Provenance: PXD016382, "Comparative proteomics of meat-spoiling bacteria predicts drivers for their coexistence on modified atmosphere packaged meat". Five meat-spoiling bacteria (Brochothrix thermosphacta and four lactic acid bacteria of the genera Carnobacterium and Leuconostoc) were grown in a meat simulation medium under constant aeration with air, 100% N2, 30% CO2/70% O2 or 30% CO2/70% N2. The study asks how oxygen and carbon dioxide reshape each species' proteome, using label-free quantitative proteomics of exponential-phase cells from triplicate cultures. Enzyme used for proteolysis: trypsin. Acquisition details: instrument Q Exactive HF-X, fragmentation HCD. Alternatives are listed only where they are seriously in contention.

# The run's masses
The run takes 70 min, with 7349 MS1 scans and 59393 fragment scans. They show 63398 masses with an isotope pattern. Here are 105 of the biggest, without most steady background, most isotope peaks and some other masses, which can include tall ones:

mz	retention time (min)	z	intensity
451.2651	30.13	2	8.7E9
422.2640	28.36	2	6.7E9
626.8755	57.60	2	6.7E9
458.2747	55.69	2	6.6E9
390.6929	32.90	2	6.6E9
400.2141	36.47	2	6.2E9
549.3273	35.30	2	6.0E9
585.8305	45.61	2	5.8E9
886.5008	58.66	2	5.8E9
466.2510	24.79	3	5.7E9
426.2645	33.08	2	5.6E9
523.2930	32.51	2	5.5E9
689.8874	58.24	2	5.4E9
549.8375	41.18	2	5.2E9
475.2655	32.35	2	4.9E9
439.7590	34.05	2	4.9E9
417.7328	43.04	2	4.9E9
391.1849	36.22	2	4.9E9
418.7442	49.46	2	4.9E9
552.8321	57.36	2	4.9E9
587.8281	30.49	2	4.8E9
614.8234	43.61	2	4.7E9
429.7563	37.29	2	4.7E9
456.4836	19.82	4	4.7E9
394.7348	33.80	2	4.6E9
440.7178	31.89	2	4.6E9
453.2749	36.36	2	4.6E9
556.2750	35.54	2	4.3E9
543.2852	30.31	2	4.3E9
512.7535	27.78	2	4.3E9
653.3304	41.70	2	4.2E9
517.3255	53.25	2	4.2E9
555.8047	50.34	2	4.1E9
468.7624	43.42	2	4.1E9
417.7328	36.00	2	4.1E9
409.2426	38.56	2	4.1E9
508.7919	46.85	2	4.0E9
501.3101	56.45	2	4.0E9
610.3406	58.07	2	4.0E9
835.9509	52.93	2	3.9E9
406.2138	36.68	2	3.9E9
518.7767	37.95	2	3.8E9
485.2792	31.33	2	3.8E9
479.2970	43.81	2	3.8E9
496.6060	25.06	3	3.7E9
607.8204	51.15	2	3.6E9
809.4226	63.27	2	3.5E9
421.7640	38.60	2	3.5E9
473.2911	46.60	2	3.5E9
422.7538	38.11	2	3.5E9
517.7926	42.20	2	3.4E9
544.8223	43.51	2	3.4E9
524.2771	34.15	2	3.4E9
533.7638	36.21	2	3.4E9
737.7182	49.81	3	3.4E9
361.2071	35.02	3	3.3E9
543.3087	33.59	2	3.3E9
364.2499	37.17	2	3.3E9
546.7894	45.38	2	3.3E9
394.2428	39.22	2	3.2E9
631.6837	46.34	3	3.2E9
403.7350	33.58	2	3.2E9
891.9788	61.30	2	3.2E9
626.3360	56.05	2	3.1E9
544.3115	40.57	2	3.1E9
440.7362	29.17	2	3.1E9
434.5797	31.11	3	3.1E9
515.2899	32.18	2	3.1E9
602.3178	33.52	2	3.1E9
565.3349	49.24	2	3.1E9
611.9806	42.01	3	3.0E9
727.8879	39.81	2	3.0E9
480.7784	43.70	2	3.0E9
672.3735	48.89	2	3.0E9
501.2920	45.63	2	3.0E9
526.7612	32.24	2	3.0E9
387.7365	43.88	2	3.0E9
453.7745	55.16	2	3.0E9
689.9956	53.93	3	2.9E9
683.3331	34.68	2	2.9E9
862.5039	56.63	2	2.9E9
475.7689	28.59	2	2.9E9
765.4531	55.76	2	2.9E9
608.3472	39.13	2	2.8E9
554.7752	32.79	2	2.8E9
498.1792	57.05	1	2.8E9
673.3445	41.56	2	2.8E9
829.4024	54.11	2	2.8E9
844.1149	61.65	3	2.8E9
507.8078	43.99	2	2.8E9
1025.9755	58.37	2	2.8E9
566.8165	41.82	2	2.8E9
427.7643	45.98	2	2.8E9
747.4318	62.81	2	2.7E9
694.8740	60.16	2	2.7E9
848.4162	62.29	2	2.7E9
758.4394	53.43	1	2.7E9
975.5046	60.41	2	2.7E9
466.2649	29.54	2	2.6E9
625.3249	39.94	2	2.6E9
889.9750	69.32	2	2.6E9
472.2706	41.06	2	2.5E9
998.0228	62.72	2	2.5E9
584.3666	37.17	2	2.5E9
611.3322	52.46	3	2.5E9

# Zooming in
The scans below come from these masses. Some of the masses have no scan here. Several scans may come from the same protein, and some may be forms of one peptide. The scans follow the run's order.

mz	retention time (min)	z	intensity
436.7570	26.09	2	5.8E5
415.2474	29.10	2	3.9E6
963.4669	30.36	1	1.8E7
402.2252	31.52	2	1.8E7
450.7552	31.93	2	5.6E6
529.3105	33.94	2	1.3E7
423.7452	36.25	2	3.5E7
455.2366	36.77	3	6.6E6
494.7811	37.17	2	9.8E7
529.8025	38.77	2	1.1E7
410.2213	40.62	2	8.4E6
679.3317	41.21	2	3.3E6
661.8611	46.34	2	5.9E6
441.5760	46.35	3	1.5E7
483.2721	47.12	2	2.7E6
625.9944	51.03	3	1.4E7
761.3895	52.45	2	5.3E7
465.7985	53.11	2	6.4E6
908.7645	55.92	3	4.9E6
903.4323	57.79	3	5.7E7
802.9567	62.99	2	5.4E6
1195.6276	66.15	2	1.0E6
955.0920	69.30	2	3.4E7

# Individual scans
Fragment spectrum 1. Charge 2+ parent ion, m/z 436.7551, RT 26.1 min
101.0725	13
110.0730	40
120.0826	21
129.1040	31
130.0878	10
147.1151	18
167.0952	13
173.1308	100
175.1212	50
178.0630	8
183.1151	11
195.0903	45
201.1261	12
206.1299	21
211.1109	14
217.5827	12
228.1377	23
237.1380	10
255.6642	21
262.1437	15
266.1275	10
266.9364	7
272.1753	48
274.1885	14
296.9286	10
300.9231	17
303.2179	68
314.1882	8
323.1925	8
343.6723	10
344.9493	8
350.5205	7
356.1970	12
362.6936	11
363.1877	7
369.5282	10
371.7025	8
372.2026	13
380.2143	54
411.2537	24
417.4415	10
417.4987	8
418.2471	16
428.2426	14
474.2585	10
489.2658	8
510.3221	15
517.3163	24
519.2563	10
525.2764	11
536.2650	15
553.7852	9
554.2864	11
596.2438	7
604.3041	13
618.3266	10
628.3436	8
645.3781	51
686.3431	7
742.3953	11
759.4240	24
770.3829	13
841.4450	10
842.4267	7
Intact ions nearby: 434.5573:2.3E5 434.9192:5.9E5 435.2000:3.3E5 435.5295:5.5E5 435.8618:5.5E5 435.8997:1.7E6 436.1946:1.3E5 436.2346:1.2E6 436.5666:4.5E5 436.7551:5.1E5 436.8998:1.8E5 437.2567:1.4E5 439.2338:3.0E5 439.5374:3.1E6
Assigned peaks:
175.1212 → y1 +R
303.2179 → y2 +K
418.2471 → y3 +D
517.3163 → y4 +V
645.3781 → y5 +Q
323.1925 → y5^2+
759.4240 → y6 +N
380.2143 → y6^2+
228.1377 → b2 +LN
356.1970 → b3 +Q
314.1882 → y5-18^2+
742.3953 → y6-17
371.7025 → y6-17^2+
211.1109 → b2-17
428.2426 → prec-17^2+
101.0725 → Imm-Q
Peptide: LNQVDKR
Conf.: 99%
Other candidates: none found

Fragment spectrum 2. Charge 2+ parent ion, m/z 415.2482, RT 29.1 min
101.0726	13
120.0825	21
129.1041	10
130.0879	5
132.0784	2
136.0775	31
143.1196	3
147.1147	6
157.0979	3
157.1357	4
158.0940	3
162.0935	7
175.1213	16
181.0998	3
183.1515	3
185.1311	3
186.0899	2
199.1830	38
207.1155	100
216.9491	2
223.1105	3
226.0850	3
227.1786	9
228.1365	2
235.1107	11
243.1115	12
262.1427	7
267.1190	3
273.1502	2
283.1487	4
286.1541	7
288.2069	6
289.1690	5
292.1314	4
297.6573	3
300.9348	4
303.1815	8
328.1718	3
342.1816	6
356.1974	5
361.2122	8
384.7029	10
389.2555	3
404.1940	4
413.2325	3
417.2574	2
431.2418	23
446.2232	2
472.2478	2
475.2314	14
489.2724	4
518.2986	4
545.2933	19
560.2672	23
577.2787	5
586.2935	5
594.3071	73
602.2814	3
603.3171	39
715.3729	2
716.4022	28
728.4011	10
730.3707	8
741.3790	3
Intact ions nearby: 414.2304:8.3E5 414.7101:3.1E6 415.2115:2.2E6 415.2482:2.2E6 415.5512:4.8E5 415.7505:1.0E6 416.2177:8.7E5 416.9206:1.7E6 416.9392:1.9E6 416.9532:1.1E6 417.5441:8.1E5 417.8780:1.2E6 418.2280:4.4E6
Assigned peaks:
147.1147 → y1 +K
262.1427 → y2 +D
361.2122 → y3 +V
489.2724 → y4 +Q
603.3171 → y5 +N
716.4022 → y6 +L
227.1786 → b2 +IL
129.1041 → y1-18
130.0879 → y1-17
472.2478 → y4-17
586.2935 → y5-17
199.1830 → a2
342.1816 → int. NQV
356.1974 → int. LNQ
101.0726 → Imm-Q
Peptide: ILNQVDK
Conf.: 95%
Other candidates: none found

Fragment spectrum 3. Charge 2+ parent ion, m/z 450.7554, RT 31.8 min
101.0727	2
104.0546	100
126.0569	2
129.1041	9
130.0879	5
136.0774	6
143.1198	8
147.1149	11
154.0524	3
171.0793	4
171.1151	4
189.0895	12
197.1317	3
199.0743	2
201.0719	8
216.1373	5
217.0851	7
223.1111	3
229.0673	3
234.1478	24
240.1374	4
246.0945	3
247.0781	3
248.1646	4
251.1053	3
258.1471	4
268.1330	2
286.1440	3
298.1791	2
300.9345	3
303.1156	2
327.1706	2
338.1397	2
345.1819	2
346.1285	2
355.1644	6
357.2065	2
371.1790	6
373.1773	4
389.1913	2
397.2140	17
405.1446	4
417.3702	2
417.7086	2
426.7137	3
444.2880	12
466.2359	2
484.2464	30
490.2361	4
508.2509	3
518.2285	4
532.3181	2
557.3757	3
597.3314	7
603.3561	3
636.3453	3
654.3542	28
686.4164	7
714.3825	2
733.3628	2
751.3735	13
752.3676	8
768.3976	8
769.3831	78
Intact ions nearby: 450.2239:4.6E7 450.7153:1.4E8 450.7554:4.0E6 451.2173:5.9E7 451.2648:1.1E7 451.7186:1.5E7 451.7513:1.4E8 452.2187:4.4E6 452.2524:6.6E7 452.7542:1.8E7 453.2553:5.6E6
Assigned peaks: none made
Peptide: unknown

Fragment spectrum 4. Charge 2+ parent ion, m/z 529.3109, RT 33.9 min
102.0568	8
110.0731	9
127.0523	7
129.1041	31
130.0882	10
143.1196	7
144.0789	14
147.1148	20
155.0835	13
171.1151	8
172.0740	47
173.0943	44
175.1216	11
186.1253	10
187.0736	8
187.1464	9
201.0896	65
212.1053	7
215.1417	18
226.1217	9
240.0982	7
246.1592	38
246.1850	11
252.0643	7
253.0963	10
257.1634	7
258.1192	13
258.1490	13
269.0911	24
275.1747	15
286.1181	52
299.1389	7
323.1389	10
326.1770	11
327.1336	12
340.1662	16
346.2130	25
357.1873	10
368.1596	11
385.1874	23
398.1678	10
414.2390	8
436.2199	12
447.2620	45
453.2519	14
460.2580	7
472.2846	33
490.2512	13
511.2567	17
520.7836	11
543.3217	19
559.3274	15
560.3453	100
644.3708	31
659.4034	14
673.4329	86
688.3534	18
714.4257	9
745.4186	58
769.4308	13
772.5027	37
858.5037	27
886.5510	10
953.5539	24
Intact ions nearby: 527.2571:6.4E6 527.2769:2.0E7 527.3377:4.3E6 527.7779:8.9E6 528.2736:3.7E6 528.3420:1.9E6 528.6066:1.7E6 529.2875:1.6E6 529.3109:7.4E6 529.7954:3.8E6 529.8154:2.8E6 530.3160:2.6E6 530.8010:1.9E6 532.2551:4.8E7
Assigned peaks:
147.1148 → y1 +K
275.1747 → y2 +Q
346.2130 → y3 +A
447.2620 → y4 +T
560.3453 → y5 +L
673.4329 → y6 +I
772.5027 → y7 +V
886.5510 → y8 +N
472.2846 → y9^2+ +G
172.0740 → b2 +NG
286.1181 → b3 +N
385.1874 → b4 +V
129.1041 → y1-18
130.0882 → y1-17
257.1634 → y2-18
258.1490 → y2-17
543.3217 → y5-17
269.0911 → b3-17
368.1596 → b4-17
144.0789 → a2
155.0835 → int. TA-18
173.0943 → int. TA
187.1464 → int. LT-28
215.1417 → int. LT
414.2390 → int. LTAQ
Peptide: NGNVILTAQK
Conf.: 99%
Other candidates: none found

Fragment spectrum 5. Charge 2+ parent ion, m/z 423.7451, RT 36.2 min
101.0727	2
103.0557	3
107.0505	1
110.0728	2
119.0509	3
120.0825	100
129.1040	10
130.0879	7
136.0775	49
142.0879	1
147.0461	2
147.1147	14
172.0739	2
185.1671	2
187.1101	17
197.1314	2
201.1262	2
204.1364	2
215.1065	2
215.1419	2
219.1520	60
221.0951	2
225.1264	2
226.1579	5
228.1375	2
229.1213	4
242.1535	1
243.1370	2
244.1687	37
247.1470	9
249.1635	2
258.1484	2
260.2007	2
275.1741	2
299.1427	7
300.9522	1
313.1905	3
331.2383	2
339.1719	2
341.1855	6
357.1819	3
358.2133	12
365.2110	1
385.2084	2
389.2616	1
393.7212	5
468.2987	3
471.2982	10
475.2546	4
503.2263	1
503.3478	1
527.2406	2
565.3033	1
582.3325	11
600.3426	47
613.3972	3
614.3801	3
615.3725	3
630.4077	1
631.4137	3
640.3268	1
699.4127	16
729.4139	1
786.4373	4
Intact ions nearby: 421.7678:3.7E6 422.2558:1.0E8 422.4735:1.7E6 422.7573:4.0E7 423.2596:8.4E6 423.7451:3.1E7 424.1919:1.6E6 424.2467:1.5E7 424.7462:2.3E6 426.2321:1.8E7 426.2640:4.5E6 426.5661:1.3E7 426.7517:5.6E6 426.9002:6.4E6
Assigned peaks:
147.1147 → y1 +K
244.1687 → y2 +P
358.2133 → y3 +N
471.2982 → y4 +I
600.3426 → y5 +E
699.4127 → y6 +V
247.1470 → b2 +FV
129.1040 → y1-18
130.0879 → y1-17
226.1579 → y2-18
341.1855 → y3-17
582.3325 → y5-18
219.1520 → a2
201.1262 → int. VE-28
215.1419 → int. EI-28
225.1264 → int. EI-18
228.1375 → int. IN
229.1213 → int. VE
243.1370 → int. EI
339.1719 → int. EIN-18
357.1819 → int. EIN
120.0825 → Imm-F
Peptide: FVEINPK
Conf.: 99%
Other candidates: none found

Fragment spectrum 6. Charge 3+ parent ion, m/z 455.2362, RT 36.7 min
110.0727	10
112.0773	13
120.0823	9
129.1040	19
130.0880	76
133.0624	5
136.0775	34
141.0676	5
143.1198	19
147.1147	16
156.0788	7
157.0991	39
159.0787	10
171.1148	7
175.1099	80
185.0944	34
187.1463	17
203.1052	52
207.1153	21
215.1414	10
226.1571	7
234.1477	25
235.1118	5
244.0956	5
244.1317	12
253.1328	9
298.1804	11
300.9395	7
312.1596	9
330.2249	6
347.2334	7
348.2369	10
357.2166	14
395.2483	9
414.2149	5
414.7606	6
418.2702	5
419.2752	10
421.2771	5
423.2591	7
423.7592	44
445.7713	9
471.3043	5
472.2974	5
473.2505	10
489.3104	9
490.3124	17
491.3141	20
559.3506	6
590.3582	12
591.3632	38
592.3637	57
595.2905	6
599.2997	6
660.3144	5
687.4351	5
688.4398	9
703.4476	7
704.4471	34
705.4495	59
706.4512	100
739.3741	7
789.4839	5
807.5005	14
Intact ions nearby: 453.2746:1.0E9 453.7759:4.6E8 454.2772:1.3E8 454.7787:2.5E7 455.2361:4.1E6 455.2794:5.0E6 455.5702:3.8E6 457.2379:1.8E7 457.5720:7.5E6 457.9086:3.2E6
Assigned peaks: none made
Peptide: unassigned

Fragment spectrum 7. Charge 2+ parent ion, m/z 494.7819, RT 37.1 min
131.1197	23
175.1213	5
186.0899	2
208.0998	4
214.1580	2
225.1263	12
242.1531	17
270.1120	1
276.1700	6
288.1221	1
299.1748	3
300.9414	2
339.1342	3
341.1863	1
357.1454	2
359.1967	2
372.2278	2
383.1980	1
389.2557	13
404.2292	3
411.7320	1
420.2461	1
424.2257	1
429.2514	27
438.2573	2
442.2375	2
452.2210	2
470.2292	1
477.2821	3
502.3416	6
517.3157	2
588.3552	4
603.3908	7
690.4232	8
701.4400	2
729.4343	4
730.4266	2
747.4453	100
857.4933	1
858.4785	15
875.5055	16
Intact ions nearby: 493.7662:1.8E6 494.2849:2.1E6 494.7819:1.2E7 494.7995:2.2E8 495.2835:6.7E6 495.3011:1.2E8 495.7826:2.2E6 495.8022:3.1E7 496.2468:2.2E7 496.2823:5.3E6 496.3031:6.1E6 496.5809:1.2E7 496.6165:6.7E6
Assigned peaks:
175.1213 → y1 +R
276.1700 → y2 +T
404.2292 → y4 +GA
517.3157 → y5 +I
588.3552 → y6 +A
701.4400 → y7 +L
288.1221 → b3 +ESA
270.1120 → b3-18
383.1980 → b4-18
Peptide: ESALAIGATR
Conf.: 75%
Other candidates: EASLALGATR (15%)
Different peptides fit this precursor.
Probably co-isolated: IQGSTILTR/2 at m/z 494.80, with b2 242.1531, b3 299.1748, y3 389.2557, y4 502.3416, y5 603.3908, y6 690.4232, y7 747.4453, y8 875.5055

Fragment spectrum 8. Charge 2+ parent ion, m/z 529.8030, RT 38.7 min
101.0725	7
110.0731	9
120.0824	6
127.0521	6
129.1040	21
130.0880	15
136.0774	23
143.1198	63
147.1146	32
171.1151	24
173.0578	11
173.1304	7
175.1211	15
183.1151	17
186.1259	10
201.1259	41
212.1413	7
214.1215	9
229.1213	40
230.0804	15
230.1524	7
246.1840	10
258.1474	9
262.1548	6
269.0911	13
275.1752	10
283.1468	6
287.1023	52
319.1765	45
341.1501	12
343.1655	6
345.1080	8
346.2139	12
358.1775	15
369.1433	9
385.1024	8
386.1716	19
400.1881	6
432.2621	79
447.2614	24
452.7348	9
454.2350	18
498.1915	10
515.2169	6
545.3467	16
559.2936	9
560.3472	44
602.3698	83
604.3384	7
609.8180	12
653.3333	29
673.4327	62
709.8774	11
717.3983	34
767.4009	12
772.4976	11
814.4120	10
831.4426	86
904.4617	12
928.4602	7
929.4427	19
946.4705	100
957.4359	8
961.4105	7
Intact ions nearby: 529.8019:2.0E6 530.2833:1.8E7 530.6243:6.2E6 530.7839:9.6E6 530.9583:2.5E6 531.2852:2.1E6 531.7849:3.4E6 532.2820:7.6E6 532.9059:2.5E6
Relative to scan 4, the neutral mass is about 0.98 Da heavier. Recurring here: scan 4's y1, y2, y3, y4, y5, y6 and y7. Shifted by that mass: scan 4's b2 to 173.0578, b3 to 287.1023, b4 to 386.1716.
Assigned peaks:
147.1146 → y1 +K
275.1752 → y2 +Q
346.2139 → y3 +A
447.2614 → y4 +T
560.3472 → y5 +L
673.4327 → y6 +I
772.4976 → y7 +V
173.0578 → b2 +N(+0.98)G
287.1023 → b3 +N
386.1716 → b4 +V
129.1040 → y1-18
130.0880 → y1-17
258.1474 → y2-17
269.0911 → b3-18
369.1433 → b4-17
767.4009 → b8-17
358.1775 → a4
101.0725 → Imm-Q
Peptide: N(+0.98)GNVILTAQK
Conf.: 98%
Other candidates: none found

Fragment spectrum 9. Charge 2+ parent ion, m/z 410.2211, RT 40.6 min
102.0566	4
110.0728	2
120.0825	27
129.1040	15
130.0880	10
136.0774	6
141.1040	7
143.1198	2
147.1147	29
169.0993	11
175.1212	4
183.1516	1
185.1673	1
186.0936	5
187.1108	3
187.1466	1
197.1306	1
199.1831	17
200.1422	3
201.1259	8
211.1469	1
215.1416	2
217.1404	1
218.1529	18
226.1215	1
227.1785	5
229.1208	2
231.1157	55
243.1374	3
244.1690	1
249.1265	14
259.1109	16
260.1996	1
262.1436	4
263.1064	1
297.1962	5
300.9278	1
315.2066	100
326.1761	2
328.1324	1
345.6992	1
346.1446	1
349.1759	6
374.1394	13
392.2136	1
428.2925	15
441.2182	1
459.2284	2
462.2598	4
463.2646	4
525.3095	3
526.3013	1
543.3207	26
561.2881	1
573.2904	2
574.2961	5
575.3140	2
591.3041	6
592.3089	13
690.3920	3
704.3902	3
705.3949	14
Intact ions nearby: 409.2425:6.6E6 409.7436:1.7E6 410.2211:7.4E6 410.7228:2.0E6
Assigned peaks:
147.1147 → y1 +K
218.1529 → y2 +A
315.2066 → y3 +P
428.2925 → y4 +L
543.3207 → y5 +D
690.3920 → y6 +F
345.6992 → y6^2+
129.1040 → y1-18
130.0880 → y1-17
200.1422 → y2-18
201.1259 → y2-17
297.1962 → y3-18
525.3095 → y5-18
259.1109 → b2-18
374.1394 → b3-18
102.0566 → a1
249.1265 → a2
141.1040 → int. PA-28
169.0993 → int. PA
183.1516 → int. LP-28
211.1469 → int. LP
229.1208 → int. DL
263.1064 → int. FD
326.1761 → int. DLP
120.0825 → Imm-F
Peptide: EFDLPAK
Conf.: 99%
Other candidates: none found
Probably co-isolated: ILELSDK/2 at m/z 409.24, with b2 227.1785, y2 262.1436, y3 349.1759, y4 462.2598, y5 591.3041, y6 704.3902

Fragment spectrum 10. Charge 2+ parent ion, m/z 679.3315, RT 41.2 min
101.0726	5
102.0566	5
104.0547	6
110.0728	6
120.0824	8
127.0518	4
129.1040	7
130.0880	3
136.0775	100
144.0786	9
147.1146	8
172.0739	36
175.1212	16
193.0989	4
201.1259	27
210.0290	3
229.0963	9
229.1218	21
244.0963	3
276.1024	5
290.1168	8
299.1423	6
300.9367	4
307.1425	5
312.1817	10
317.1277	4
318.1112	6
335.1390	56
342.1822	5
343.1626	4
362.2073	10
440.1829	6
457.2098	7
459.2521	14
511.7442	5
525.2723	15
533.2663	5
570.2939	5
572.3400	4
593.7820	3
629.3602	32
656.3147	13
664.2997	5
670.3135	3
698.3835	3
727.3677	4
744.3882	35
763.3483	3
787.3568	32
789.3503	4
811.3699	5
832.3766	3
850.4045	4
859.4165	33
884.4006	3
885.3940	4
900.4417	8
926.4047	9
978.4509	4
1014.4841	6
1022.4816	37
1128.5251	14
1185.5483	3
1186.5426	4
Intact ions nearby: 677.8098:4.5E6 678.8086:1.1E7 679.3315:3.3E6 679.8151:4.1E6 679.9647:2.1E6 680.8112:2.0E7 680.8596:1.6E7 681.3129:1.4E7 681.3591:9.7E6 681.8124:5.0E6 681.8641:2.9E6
Assigned peaks:
147.1146 → y1 +K
362.2073 → y4 +GSA
525.2723 → y5 +Y
656.3147 → y6 +M
787.3568 → y7 +M
900.4417 → y8 +I
1014.4841 → y9 +N
1128.5251 → y10 +N
229.1218 → b2 +VE
343.1626 → b3 +N
457.2098 → b4 +N
570.2939 → b5 +I
832.3766 → b7 +MM
129.1040 → y1-18
130.0880 → y1-17
440.1829 → b4-17
201.1259 → a2
670.3135 → prec-17^2+
342.1822 → int. NNI
102.0566 → Imm-E
104.0547 → Imm-M
136.0775 → Imm-Y
Peptide: VENNIMMYGSAK isolated at M+1
Conf.: 99%
Other candidates: none found

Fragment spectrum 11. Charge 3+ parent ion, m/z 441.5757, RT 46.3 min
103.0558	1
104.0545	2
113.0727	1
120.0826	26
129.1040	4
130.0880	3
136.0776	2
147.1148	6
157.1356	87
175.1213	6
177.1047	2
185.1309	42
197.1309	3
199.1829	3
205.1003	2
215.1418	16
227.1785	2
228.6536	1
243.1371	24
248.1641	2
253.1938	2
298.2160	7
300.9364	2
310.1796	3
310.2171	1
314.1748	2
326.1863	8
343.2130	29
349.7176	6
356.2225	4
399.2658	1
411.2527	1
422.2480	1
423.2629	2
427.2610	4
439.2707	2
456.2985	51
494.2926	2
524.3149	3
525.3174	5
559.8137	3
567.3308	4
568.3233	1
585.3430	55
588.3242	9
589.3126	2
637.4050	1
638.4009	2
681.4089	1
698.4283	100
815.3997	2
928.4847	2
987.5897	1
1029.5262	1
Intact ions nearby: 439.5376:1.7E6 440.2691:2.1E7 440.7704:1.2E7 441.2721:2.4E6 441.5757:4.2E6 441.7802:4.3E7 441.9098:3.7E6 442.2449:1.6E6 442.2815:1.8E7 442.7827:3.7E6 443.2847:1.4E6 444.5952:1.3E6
Assigned peaks:
147.1148 → y1 +K
248.1641 → y2 +T
494.2926 → y8^2+
559.8137 → y9^2+ +M
588.3242 → y10^2+ +G
205.1003 → b2 +FG
129.1040 → y1-18
130.0880 → y1-17
177.1047 → a2
104.0545 → Imm-M
120.0826 → Imm-F
Peptide: FGMMLRPEITK
Conf.: 90%
Other candidates: none found
Probably co-isolated: AILELPAR/2 at m/z 441.78, with y1 175.1213, b2 185.1309, b3 298.2160, y3 343.2130, b4 427.2610, y4 456.2985, y5 585.3430, b6 637.4050, y6 698.4283

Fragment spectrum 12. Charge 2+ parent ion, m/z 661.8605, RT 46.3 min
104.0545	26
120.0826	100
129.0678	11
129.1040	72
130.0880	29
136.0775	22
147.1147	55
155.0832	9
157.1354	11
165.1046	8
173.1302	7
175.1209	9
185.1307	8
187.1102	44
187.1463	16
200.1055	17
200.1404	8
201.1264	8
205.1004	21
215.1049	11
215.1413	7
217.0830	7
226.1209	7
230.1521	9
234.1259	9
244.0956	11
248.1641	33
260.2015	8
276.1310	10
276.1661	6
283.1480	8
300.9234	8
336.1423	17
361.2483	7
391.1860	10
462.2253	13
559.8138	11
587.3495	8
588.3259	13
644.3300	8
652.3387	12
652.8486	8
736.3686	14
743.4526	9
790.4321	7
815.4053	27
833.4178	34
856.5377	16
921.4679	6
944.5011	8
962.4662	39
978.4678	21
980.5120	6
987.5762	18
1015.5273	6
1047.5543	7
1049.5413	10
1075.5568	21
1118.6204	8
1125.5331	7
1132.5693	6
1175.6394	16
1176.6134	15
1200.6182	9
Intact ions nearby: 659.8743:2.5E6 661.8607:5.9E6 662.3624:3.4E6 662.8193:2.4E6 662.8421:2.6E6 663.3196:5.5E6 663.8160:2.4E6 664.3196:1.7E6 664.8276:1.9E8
Same neutral mass as scan 11, at another charge and at about the same time. Shared peaks include scan 11's b2, y1, y2, y9^2+ and y10^2+.
Assigned peaks:
147.1147 → y1 +K
248.1641 → y2 +T
361.2483 → y3 +I
587.3495 → y5 +PE
743.4526 → y6 +R
856.5377 → y7 +L
987.5762 → y8 +M
1118.6204 → y9 +M
559.8138 → y9^2+
1175.6394 → y10 +G
588.3259 → y10^2+
205.1004 → b2 +FG
336.1423 → b3 +M
736.3686 → b6 +MLR
833.4178 → b7 +P
962.4662 → b8 +E
1075.5568 → b9 +I
1176.6134 → b10 +T
129.1040 → y1-18
130.0880 → y1-17
230.1521 → y2-18
815.4053 → b7-18
1047.5543 → a9
652.8486 → prec-18^2+
187.1463 → int. IT-28
215.1413 → int. IT
104.0545 → Imm-M
120.0826 → Imm-F
Peptide: FGMMLRPEITK
Conf.: 99%
Other candidates: none found
Probably co-isolated: AGAFYYYNDIK/2 at m/z 662.82, with b2 129.0678, b3 200.1055, y2 260.2015, y5 652.3387, y7 978.4678, y8 1125.5331

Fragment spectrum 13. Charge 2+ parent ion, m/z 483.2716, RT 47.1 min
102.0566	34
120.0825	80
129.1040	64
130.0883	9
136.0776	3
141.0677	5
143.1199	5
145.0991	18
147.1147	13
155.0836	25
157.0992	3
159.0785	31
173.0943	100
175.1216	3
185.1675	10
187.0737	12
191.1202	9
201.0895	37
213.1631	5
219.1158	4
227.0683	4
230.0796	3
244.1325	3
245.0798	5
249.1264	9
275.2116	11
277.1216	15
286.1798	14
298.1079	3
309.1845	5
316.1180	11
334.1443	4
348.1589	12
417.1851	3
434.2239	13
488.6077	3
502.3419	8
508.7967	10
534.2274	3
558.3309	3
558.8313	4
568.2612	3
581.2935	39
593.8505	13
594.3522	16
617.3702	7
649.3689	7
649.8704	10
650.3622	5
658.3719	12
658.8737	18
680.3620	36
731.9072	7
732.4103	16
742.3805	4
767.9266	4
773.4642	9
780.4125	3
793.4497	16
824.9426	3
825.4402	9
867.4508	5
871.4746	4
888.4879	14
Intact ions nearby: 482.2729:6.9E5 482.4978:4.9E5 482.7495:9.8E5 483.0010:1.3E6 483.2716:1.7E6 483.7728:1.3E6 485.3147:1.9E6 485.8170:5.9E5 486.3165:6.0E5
Assigned peaks:
175.1216 → y1 +R
434.2239 → y4 +GMA
581.2935 → y5 +F
680.3620 → y6 +V
793.4497 → y7 +I
173.0943 → b2 +TA
286.1798 → b3 +I
155.0836 → b2-18
145.0991 → a2
120.0825 → Imm-F
Peptide: TAIVFGMAR
Conf.: 98%
Other candidates: none found

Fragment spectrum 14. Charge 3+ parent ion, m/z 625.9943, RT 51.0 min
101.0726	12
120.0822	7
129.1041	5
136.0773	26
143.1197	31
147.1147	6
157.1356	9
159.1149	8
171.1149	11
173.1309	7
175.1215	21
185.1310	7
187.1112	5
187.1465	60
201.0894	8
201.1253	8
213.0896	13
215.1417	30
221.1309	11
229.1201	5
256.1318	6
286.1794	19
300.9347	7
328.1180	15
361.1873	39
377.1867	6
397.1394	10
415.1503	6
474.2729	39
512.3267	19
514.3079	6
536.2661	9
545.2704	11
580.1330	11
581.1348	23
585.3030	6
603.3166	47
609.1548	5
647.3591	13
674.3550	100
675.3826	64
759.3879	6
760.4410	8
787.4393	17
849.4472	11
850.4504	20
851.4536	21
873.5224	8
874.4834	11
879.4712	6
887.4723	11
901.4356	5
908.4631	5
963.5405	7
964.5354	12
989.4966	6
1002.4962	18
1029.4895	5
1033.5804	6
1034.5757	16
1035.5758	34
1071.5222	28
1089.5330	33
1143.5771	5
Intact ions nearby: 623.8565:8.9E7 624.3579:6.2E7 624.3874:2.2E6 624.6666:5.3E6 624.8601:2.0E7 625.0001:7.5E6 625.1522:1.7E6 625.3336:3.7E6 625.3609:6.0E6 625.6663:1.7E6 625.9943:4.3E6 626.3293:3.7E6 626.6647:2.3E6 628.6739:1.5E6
Assigned peaks:
175.1215 → y1 +R
361.1873 → y3 +GE
474.2729 → y4 +L
603.3166 → y5 +E
674.3550 → y6 +A
787.4393 → y7 +L
989.4966 → y9 +DS
512.3267 → b4
887.4723 → b7 +YPD
1002.4962 → b8 +D
1089.5330 → b9 +S
545.2704 → b9^2+
585.3030 → y5-18
1071.5222 → b9-18
536.2661 → b9-18^2+
143.1197 → int. LG-28
157.1356 → int. LA-28
171.1149 → int. LG
173.1309 → int. SL-28
185.1310 → int. LA
201.0894 → int. AE
201.1253 → int. SL
213.0896 → int. PD
328.1180 → int. PDD
415.1503 → int. PDDS
136.0773 → Imm-Y
Peptide: LRLEYPDDSLAELGER
Conf.: 99%
Other candidates: none found

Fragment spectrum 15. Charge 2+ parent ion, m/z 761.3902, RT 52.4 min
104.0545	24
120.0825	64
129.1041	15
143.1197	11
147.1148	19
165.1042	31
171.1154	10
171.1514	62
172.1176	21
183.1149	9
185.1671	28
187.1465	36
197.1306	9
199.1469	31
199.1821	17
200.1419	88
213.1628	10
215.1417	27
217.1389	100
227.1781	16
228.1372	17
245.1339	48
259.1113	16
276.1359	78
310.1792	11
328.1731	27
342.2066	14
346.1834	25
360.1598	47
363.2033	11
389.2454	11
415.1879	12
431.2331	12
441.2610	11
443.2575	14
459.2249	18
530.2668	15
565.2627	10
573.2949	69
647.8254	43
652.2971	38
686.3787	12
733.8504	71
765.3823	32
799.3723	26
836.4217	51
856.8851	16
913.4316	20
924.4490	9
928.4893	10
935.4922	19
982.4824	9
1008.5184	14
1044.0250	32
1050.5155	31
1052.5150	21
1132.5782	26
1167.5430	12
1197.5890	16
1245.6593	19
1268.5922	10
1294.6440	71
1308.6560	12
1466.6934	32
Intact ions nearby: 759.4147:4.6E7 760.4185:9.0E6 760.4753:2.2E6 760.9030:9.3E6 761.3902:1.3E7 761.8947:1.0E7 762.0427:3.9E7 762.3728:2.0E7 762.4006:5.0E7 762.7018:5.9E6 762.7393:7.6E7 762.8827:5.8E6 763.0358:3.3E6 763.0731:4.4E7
Assigned peaks:
363.2033 → y3 +TSR
565.2627 → y5 +SD
652.2971 → y6 +S
765.3823 → y7 +L
836.4217 → y8 +A
935.4922 → y9 +V
1050.5155 → y10 +D
1197.5890 → y11 +F
1294.6440 → y12 +P
647.8254 → y12^2+
228.1372 → b2 +NI
200.1419 → a2
360.1598 → int. PFD
530.2668 → int. PFDVA
120.0825 → Imm-F
Peptide: NIPFDVALSSDTSR
Conf.: 99%
Other candidates: none found

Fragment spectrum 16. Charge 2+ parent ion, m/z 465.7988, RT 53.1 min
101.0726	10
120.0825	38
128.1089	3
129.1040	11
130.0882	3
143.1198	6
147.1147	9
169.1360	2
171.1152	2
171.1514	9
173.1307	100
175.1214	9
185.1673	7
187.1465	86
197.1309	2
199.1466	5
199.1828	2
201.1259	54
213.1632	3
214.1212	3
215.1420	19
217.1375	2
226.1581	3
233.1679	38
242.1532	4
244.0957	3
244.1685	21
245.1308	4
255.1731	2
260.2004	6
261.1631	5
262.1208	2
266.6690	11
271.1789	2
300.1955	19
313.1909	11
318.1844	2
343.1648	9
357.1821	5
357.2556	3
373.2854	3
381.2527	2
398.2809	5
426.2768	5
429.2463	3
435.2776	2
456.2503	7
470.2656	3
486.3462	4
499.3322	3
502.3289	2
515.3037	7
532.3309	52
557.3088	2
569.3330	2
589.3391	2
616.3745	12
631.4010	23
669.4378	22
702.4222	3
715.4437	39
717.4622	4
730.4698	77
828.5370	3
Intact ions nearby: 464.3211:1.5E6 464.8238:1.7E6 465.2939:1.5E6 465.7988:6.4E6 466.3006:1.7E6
Assigned peaks:
175.1214 → y1 +R
435.2776 → y3 +FI
532.3309 → y4 +P
266.6690 → y4^2+
631.4010 → y5 +V
730.4698 → y6 +V
201.1259 → b2 +TV
300.1955 → b3 +V
271.1789 → y2-17
515.3037 → y4-17
381.2527 → b4-18
173.1307 → a2
169.1360 → int. VP-28
171.1514 → int. VV-28
197.1309 → int. VP
199.1466 → int. VV
217.1375 → int. PF-28
233.1679 → int. FI-28
245.1308 → int. PF
261.1631 → int. FI
120.0825 → Imm-F
Peptide: TVVVPFIR
Conf.: 98%
Other candidates: none found

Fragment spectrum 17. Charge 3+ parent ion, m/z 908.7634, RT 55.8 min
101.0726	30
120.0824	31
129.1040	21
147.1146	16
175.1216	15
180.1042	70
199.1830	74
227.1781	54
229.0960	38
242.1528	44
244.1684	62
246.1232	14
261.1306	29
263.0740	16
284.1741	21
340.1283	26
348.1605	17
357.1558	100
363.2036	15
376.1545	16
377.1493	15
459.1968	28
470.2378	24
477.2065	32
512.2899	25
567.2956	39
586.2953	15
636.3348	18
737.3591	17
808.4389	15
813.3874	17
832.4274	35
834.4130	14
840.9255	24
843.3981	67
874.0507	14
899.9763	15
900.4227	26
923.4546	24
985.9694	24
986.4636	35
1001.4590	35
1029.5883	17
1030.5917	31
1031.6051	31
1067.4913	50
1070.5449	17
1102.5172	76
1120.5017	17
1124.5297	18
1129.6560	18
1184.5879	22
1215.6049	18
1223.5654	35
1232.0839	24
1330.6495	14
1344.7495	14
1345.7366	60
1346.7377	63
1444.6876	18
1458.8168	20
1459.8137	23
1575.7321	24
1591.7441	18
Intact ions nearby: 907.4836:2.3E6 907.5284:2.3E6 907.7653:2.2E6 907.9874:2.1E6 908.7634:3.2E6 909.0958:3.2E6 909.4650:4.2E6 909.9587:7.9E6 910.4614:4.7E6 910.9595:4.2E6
Assigned peaks:
175.1216 → y1 +R
636.3348 → y4 +FWQ
1223.5654 → y10
737.3591 → y12^2+ +HL
843.3981 → y14^2+ +PD
985.9694 → y17^2+ +AVD
1067.4913 → y18^2+ +Y
1232.0839 → y21^2+ +DTI
261.1306 → b2 +IM(+15.99)
376.1545 → b3 +D
477.2065 → b4 +T
459.1968 → b4-18
348.1605 → a3
101.0726 → Imm-Q
120.0824 → Imm-F
986.4636 → y17^2+ M+1
Peptide: IM(+15.99)DTIYAVDPDHLGENATDFWQR isolated at M+1
Conf.: 99%
Other candidates: none found

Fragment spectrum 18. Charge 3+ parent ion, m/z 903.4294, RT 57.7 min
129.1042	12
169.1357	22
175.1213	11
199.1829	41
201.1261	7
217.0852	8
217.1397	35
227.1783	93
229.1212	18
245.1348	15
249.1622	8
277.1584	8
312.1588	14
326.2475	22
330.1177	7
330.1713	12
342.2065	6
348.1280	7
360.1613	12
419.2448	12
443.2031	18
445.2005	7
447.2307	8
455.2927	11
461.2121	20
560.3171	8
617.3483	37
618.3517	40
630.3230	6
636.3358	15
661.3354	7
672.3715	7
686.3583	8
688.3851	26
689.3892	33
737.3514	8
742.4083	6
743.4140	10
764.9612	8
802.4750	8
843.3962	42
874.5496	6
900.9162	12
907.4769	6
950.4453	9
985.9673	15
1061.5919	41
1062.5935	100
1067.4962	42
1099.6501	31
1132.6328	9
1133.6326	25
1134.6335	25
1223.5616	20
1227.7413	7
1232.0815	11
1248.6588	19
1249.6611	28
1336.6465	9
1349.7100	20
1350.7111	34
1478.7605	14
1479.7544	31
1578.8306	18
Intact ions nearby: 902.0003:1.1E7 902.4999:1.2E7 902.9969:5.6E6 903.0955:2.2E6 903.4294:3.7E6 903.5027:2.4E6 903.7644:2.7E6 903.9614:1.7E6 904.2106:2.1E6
Assigned peaks:
175.1213 → y1 +R
636.3358 → y4 +FWQ
1223.5616 → y10
1336.6465 → y11 +L
843.3962 → y14^2+ +PDH
900.9162 → y15^2+ +D
950.4453 → y16^2+ +V
985.9673 → y17^2+ +A
1067.4962 → y18^2+ +Y
1232.0815 → y21^2+ +DTI
245.1348 → b2 +IM
360.1613 → b3 +D
461.2121 → b4 +T
907.4769 → b8
443.2031 → b4-18
217.1397 → a2
312.1588 → int. VDP
330.1177 → int. MDT-18
330.1713 → int. DTI
348.1280 → int. MDT
Peptide: IMDTIYAVDPDHLGENATDFWQR isolated at M+1
Conf.: 99%
Other candidates: none found

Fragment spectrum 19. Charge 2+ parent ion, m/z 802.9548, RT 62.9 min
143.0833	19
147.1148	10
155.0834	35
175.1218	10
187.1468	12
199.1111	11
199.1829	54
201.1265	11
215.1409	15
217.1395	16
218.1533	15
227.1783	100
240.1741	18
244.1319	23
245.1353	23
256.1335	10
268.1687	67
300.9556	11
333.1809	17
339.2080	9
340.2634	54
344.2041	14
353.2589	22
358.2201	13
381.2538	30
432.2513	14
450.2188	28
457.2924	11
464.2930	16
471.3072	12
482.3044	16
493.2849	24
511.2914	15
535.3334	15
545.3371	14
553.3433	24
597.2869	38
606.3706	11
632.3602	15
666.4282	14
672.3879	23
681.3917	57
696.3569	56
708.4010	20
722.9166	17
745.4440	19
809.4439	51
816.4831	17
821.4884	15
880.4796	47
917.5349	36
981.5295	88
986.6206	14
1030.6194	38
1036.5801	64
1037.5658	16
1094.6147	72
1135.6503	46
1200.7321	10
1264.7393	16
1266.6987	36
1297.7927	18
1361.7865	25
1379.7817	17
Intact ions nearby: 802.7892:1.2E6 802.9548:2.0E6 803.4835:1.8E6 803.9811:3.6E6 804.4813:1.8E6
Assigned peaks:
175.1218 → y1 +R
450.2188 → y4 +GM(+15.99)A
597.2869 → y5 +F
696.3569 → y6 +V
809.4439 → y7 +I
880.4796 → y8 +A
981.5295 → y9 +T
1094.6147 → y10 +L
1361.7865 → y13 +PGI
681.3917 → y13^2+
143.0833 → b2 +AA
244.1319 → b3 +T
511.2914 → b6 +PGI
632.3602 → y6-64
745.4440 → y7-64
816.4831 → y8-64
917.5349 → y9-64
1030.6194 → y10-64
672.3879 → y13-18^2+
722.9166 → y14-18^2+
493.2849 → b6-18
606.3706 → b7-18
256.1335 → int. TPG
268.1687 → int. PGI
381.2538 → int. PGIL
482.3044 → int. PGILT
553.3433 → int. PGILTA
Peptide: AATPGILTAIVFGM(+15.99)AR
Conf.: 99%
Other candidates: none found
Probably co-isolated: LLLMVSQLYIVDAK/2 at m/z 803.48, with y1 147.1148, y2 218.1533, b2 227.1783, y3 333.1809, b3 340.2634, y4 432.2513, b4 471.3072, y5 545.3371, y6 708.4010, y7 821.4884, y9 1036.5801, y10 1135.6503, y11 1266.6987, y12 1379.7817

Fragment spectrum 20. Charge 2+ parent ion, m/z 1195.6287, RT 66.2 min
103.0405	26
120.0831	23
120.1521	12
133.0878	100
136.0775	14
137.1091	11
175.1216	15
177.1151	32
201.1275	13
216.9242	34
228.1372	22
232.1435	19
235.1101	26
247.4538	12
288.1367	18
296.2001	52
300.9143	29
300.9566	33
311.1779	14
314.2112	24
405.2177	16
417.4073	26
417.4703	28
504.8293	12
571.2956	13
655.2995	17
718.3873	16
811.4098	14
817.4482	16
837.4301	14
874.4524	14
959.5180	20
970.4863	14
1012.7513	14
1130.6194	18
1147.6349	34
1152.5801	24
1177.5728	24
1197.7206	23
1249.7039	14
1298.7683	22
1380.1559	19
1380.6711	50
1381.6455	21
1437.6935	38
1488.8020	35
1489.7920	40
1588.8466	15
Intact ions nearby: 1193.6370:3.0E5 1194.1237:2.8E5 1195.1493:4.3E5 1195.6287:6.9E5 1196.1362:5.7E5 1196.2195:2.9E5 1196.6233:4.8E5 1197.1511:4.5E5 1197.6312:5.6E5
Assigned peaks: none made
Peptide: unassigned

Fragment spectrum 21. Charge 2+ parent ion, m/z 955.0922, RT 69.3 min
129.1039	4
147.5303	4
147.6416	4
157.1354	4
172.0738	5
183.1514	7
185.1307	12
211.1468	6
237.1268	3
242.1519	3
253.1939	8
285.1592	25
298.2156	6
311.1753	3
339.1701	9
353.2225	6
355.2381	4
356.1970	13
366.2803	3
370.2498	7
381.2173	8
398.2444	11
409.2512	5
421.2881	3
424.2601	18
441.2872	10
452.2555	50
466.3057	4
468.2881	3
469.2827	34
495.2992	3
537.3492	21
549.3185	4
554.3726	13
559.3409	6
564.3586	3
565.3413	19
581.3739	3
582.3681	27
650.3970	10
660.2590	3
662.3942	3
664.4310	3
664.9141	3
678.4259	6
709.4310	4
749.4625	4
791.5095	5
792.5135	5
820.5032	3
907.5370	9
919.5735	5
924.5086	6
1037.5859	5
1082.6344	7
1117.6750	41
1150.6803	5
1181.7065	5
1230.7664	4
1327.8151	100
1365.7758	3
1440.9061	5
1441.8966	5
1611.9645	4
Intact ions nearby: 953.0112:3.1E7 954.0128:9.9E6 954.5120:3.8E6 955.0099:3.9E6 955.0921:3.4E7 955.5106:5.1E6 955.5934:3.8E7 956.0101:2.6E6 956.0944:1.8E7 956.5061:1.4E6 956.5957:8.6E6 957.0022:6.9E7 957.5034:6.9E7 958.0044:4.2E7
Assigned peaks:
409.2512 → y3 +YVK
650.3970 → y5 +LQ
749.4625 → y6 +V
820.5032 → y7 +A
907.5370 → y8 +S
1117.6750 → y10 +PI
559.3409 → y10^2+
1230.7664 → y11 +L
1327.8151 → y12 +P
1440.9061 → y13 +L
1611.9645 → y15 +GN
185.1307 → b2 +LA
298.2156 → b3 +I
355.2381 → b4 +G
469.2827 → b5 +N
582.3681 → b6 +L
792.5135 → b8 +PL
129.1039 → y1-18
452.2555 → b5-17
564.3586 → b6-18
565.3413 → b6-17
662.3942 → b7-17
157.1354 → a2
441.2872 → a5
554.3726 → a6
172.0738 → int. GN
183.1514 → int. LP-28
211.1468 → int. LP
242.1519 → int. LQ
285.1592 → int. IGN
356.1970 → int. AIGN
398.2444 → int. IGNL
421.2881 → int. LPLP
468.2881 → int. PISAV
581.3739 → int. PISAVL
Peptide: LAIGNLPLPISAVLQYVK
Conf.: 99%
Other candidates: none found

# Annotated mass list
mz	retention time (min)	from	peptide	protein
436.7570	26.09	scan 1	LNQVDKR	whiA
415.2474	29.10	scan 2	ILNQVDK	whiA
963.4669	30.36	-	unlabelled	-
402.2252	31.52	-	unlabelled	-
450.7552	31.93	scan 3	unlabelled	-
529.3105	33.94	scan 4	NGNVILTAQK	YfaA (A0A9Q3SXP8)
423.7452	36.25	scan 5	FVEINPK	YfaA (A0A9Q3SXP8)
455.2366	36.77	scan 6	unlabelled	-
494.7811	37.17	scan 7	ESALAIGATR (uncertain)	pstC, if the peptide is right
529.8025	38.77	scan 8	N(+0.98)GNVILTAQK	YfaA (A0A9Q3SXP8)
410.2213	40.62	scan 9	EFDLPAK	whiA
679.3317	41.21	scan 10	VENNIMMYGSAK isolated at M+1	YfaA (A0A9Q3SXP8)
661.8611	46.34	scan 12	FGMMLRPEITK	YfaA (A0A9Q3SXP8)
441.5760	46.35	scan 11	FGMMLRPEITK	YfaA (A0A9Q3SXP8)
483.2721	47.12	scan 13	TAIVFGMAR	pstC
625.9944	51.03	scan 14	LRLEYPDDSLAELGER	whiA
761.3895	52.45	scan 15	NIPFDVALSSDTSR	Histidine phosphatase family protein (A0A9Q3XTD8)
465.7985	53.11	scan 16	TVVVPFIR	pstC
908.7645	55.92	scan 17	IM(+15.99)DTIYAVDPDHLGENATDFWQR isolated at M+1	Histidine phosphatase family protein (A0A9Q3XTD8)
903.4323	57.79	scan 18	IMDTIYAVDPDHLGENATDFWQR isolated at M+1	Histidine phosphatase family protein (A0A9Q3XTD8)
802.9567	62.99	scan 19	AATPGILTAIVFGM(+15.99)AR	pstC
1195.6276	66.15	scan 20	unlabelled	-
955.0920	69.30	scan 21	LAIGNLPLPISAVLQYVK	YfaA (A0A9Q3SXP8)

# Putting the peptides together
- Scans 1, 2, 9 and 14: 4 peptides of Probable cell division protein WhiA (whiA, A0A9Q3SZA3). These scans cover residues 115-122, 165-171 and 266-281 of its 314 residues.
- Scans 4, 5, 8, 10, 11, 12 and 21: 5 peptides of YfaA (C122C_1193, A0A9Q3SXP8). These scans cover residues 90-101, 109-147 and 155-161 of its 203 residues.
- Scans 13, 16 and 19: 3 peptides of Phosphate transport system permease protein (pstC, A0A9Q3SZA9). These scans cover residues 145-152 and 214-229 of its 307 residues. Scan 7 may belong here too.
- Scans 15, 17 and 18: 2 peptides of Histidine phosphatase family protein (C122C_0864, A0A9Q3XTD8). These scans cover residues 44-57 and 125-147 of its 218 residues.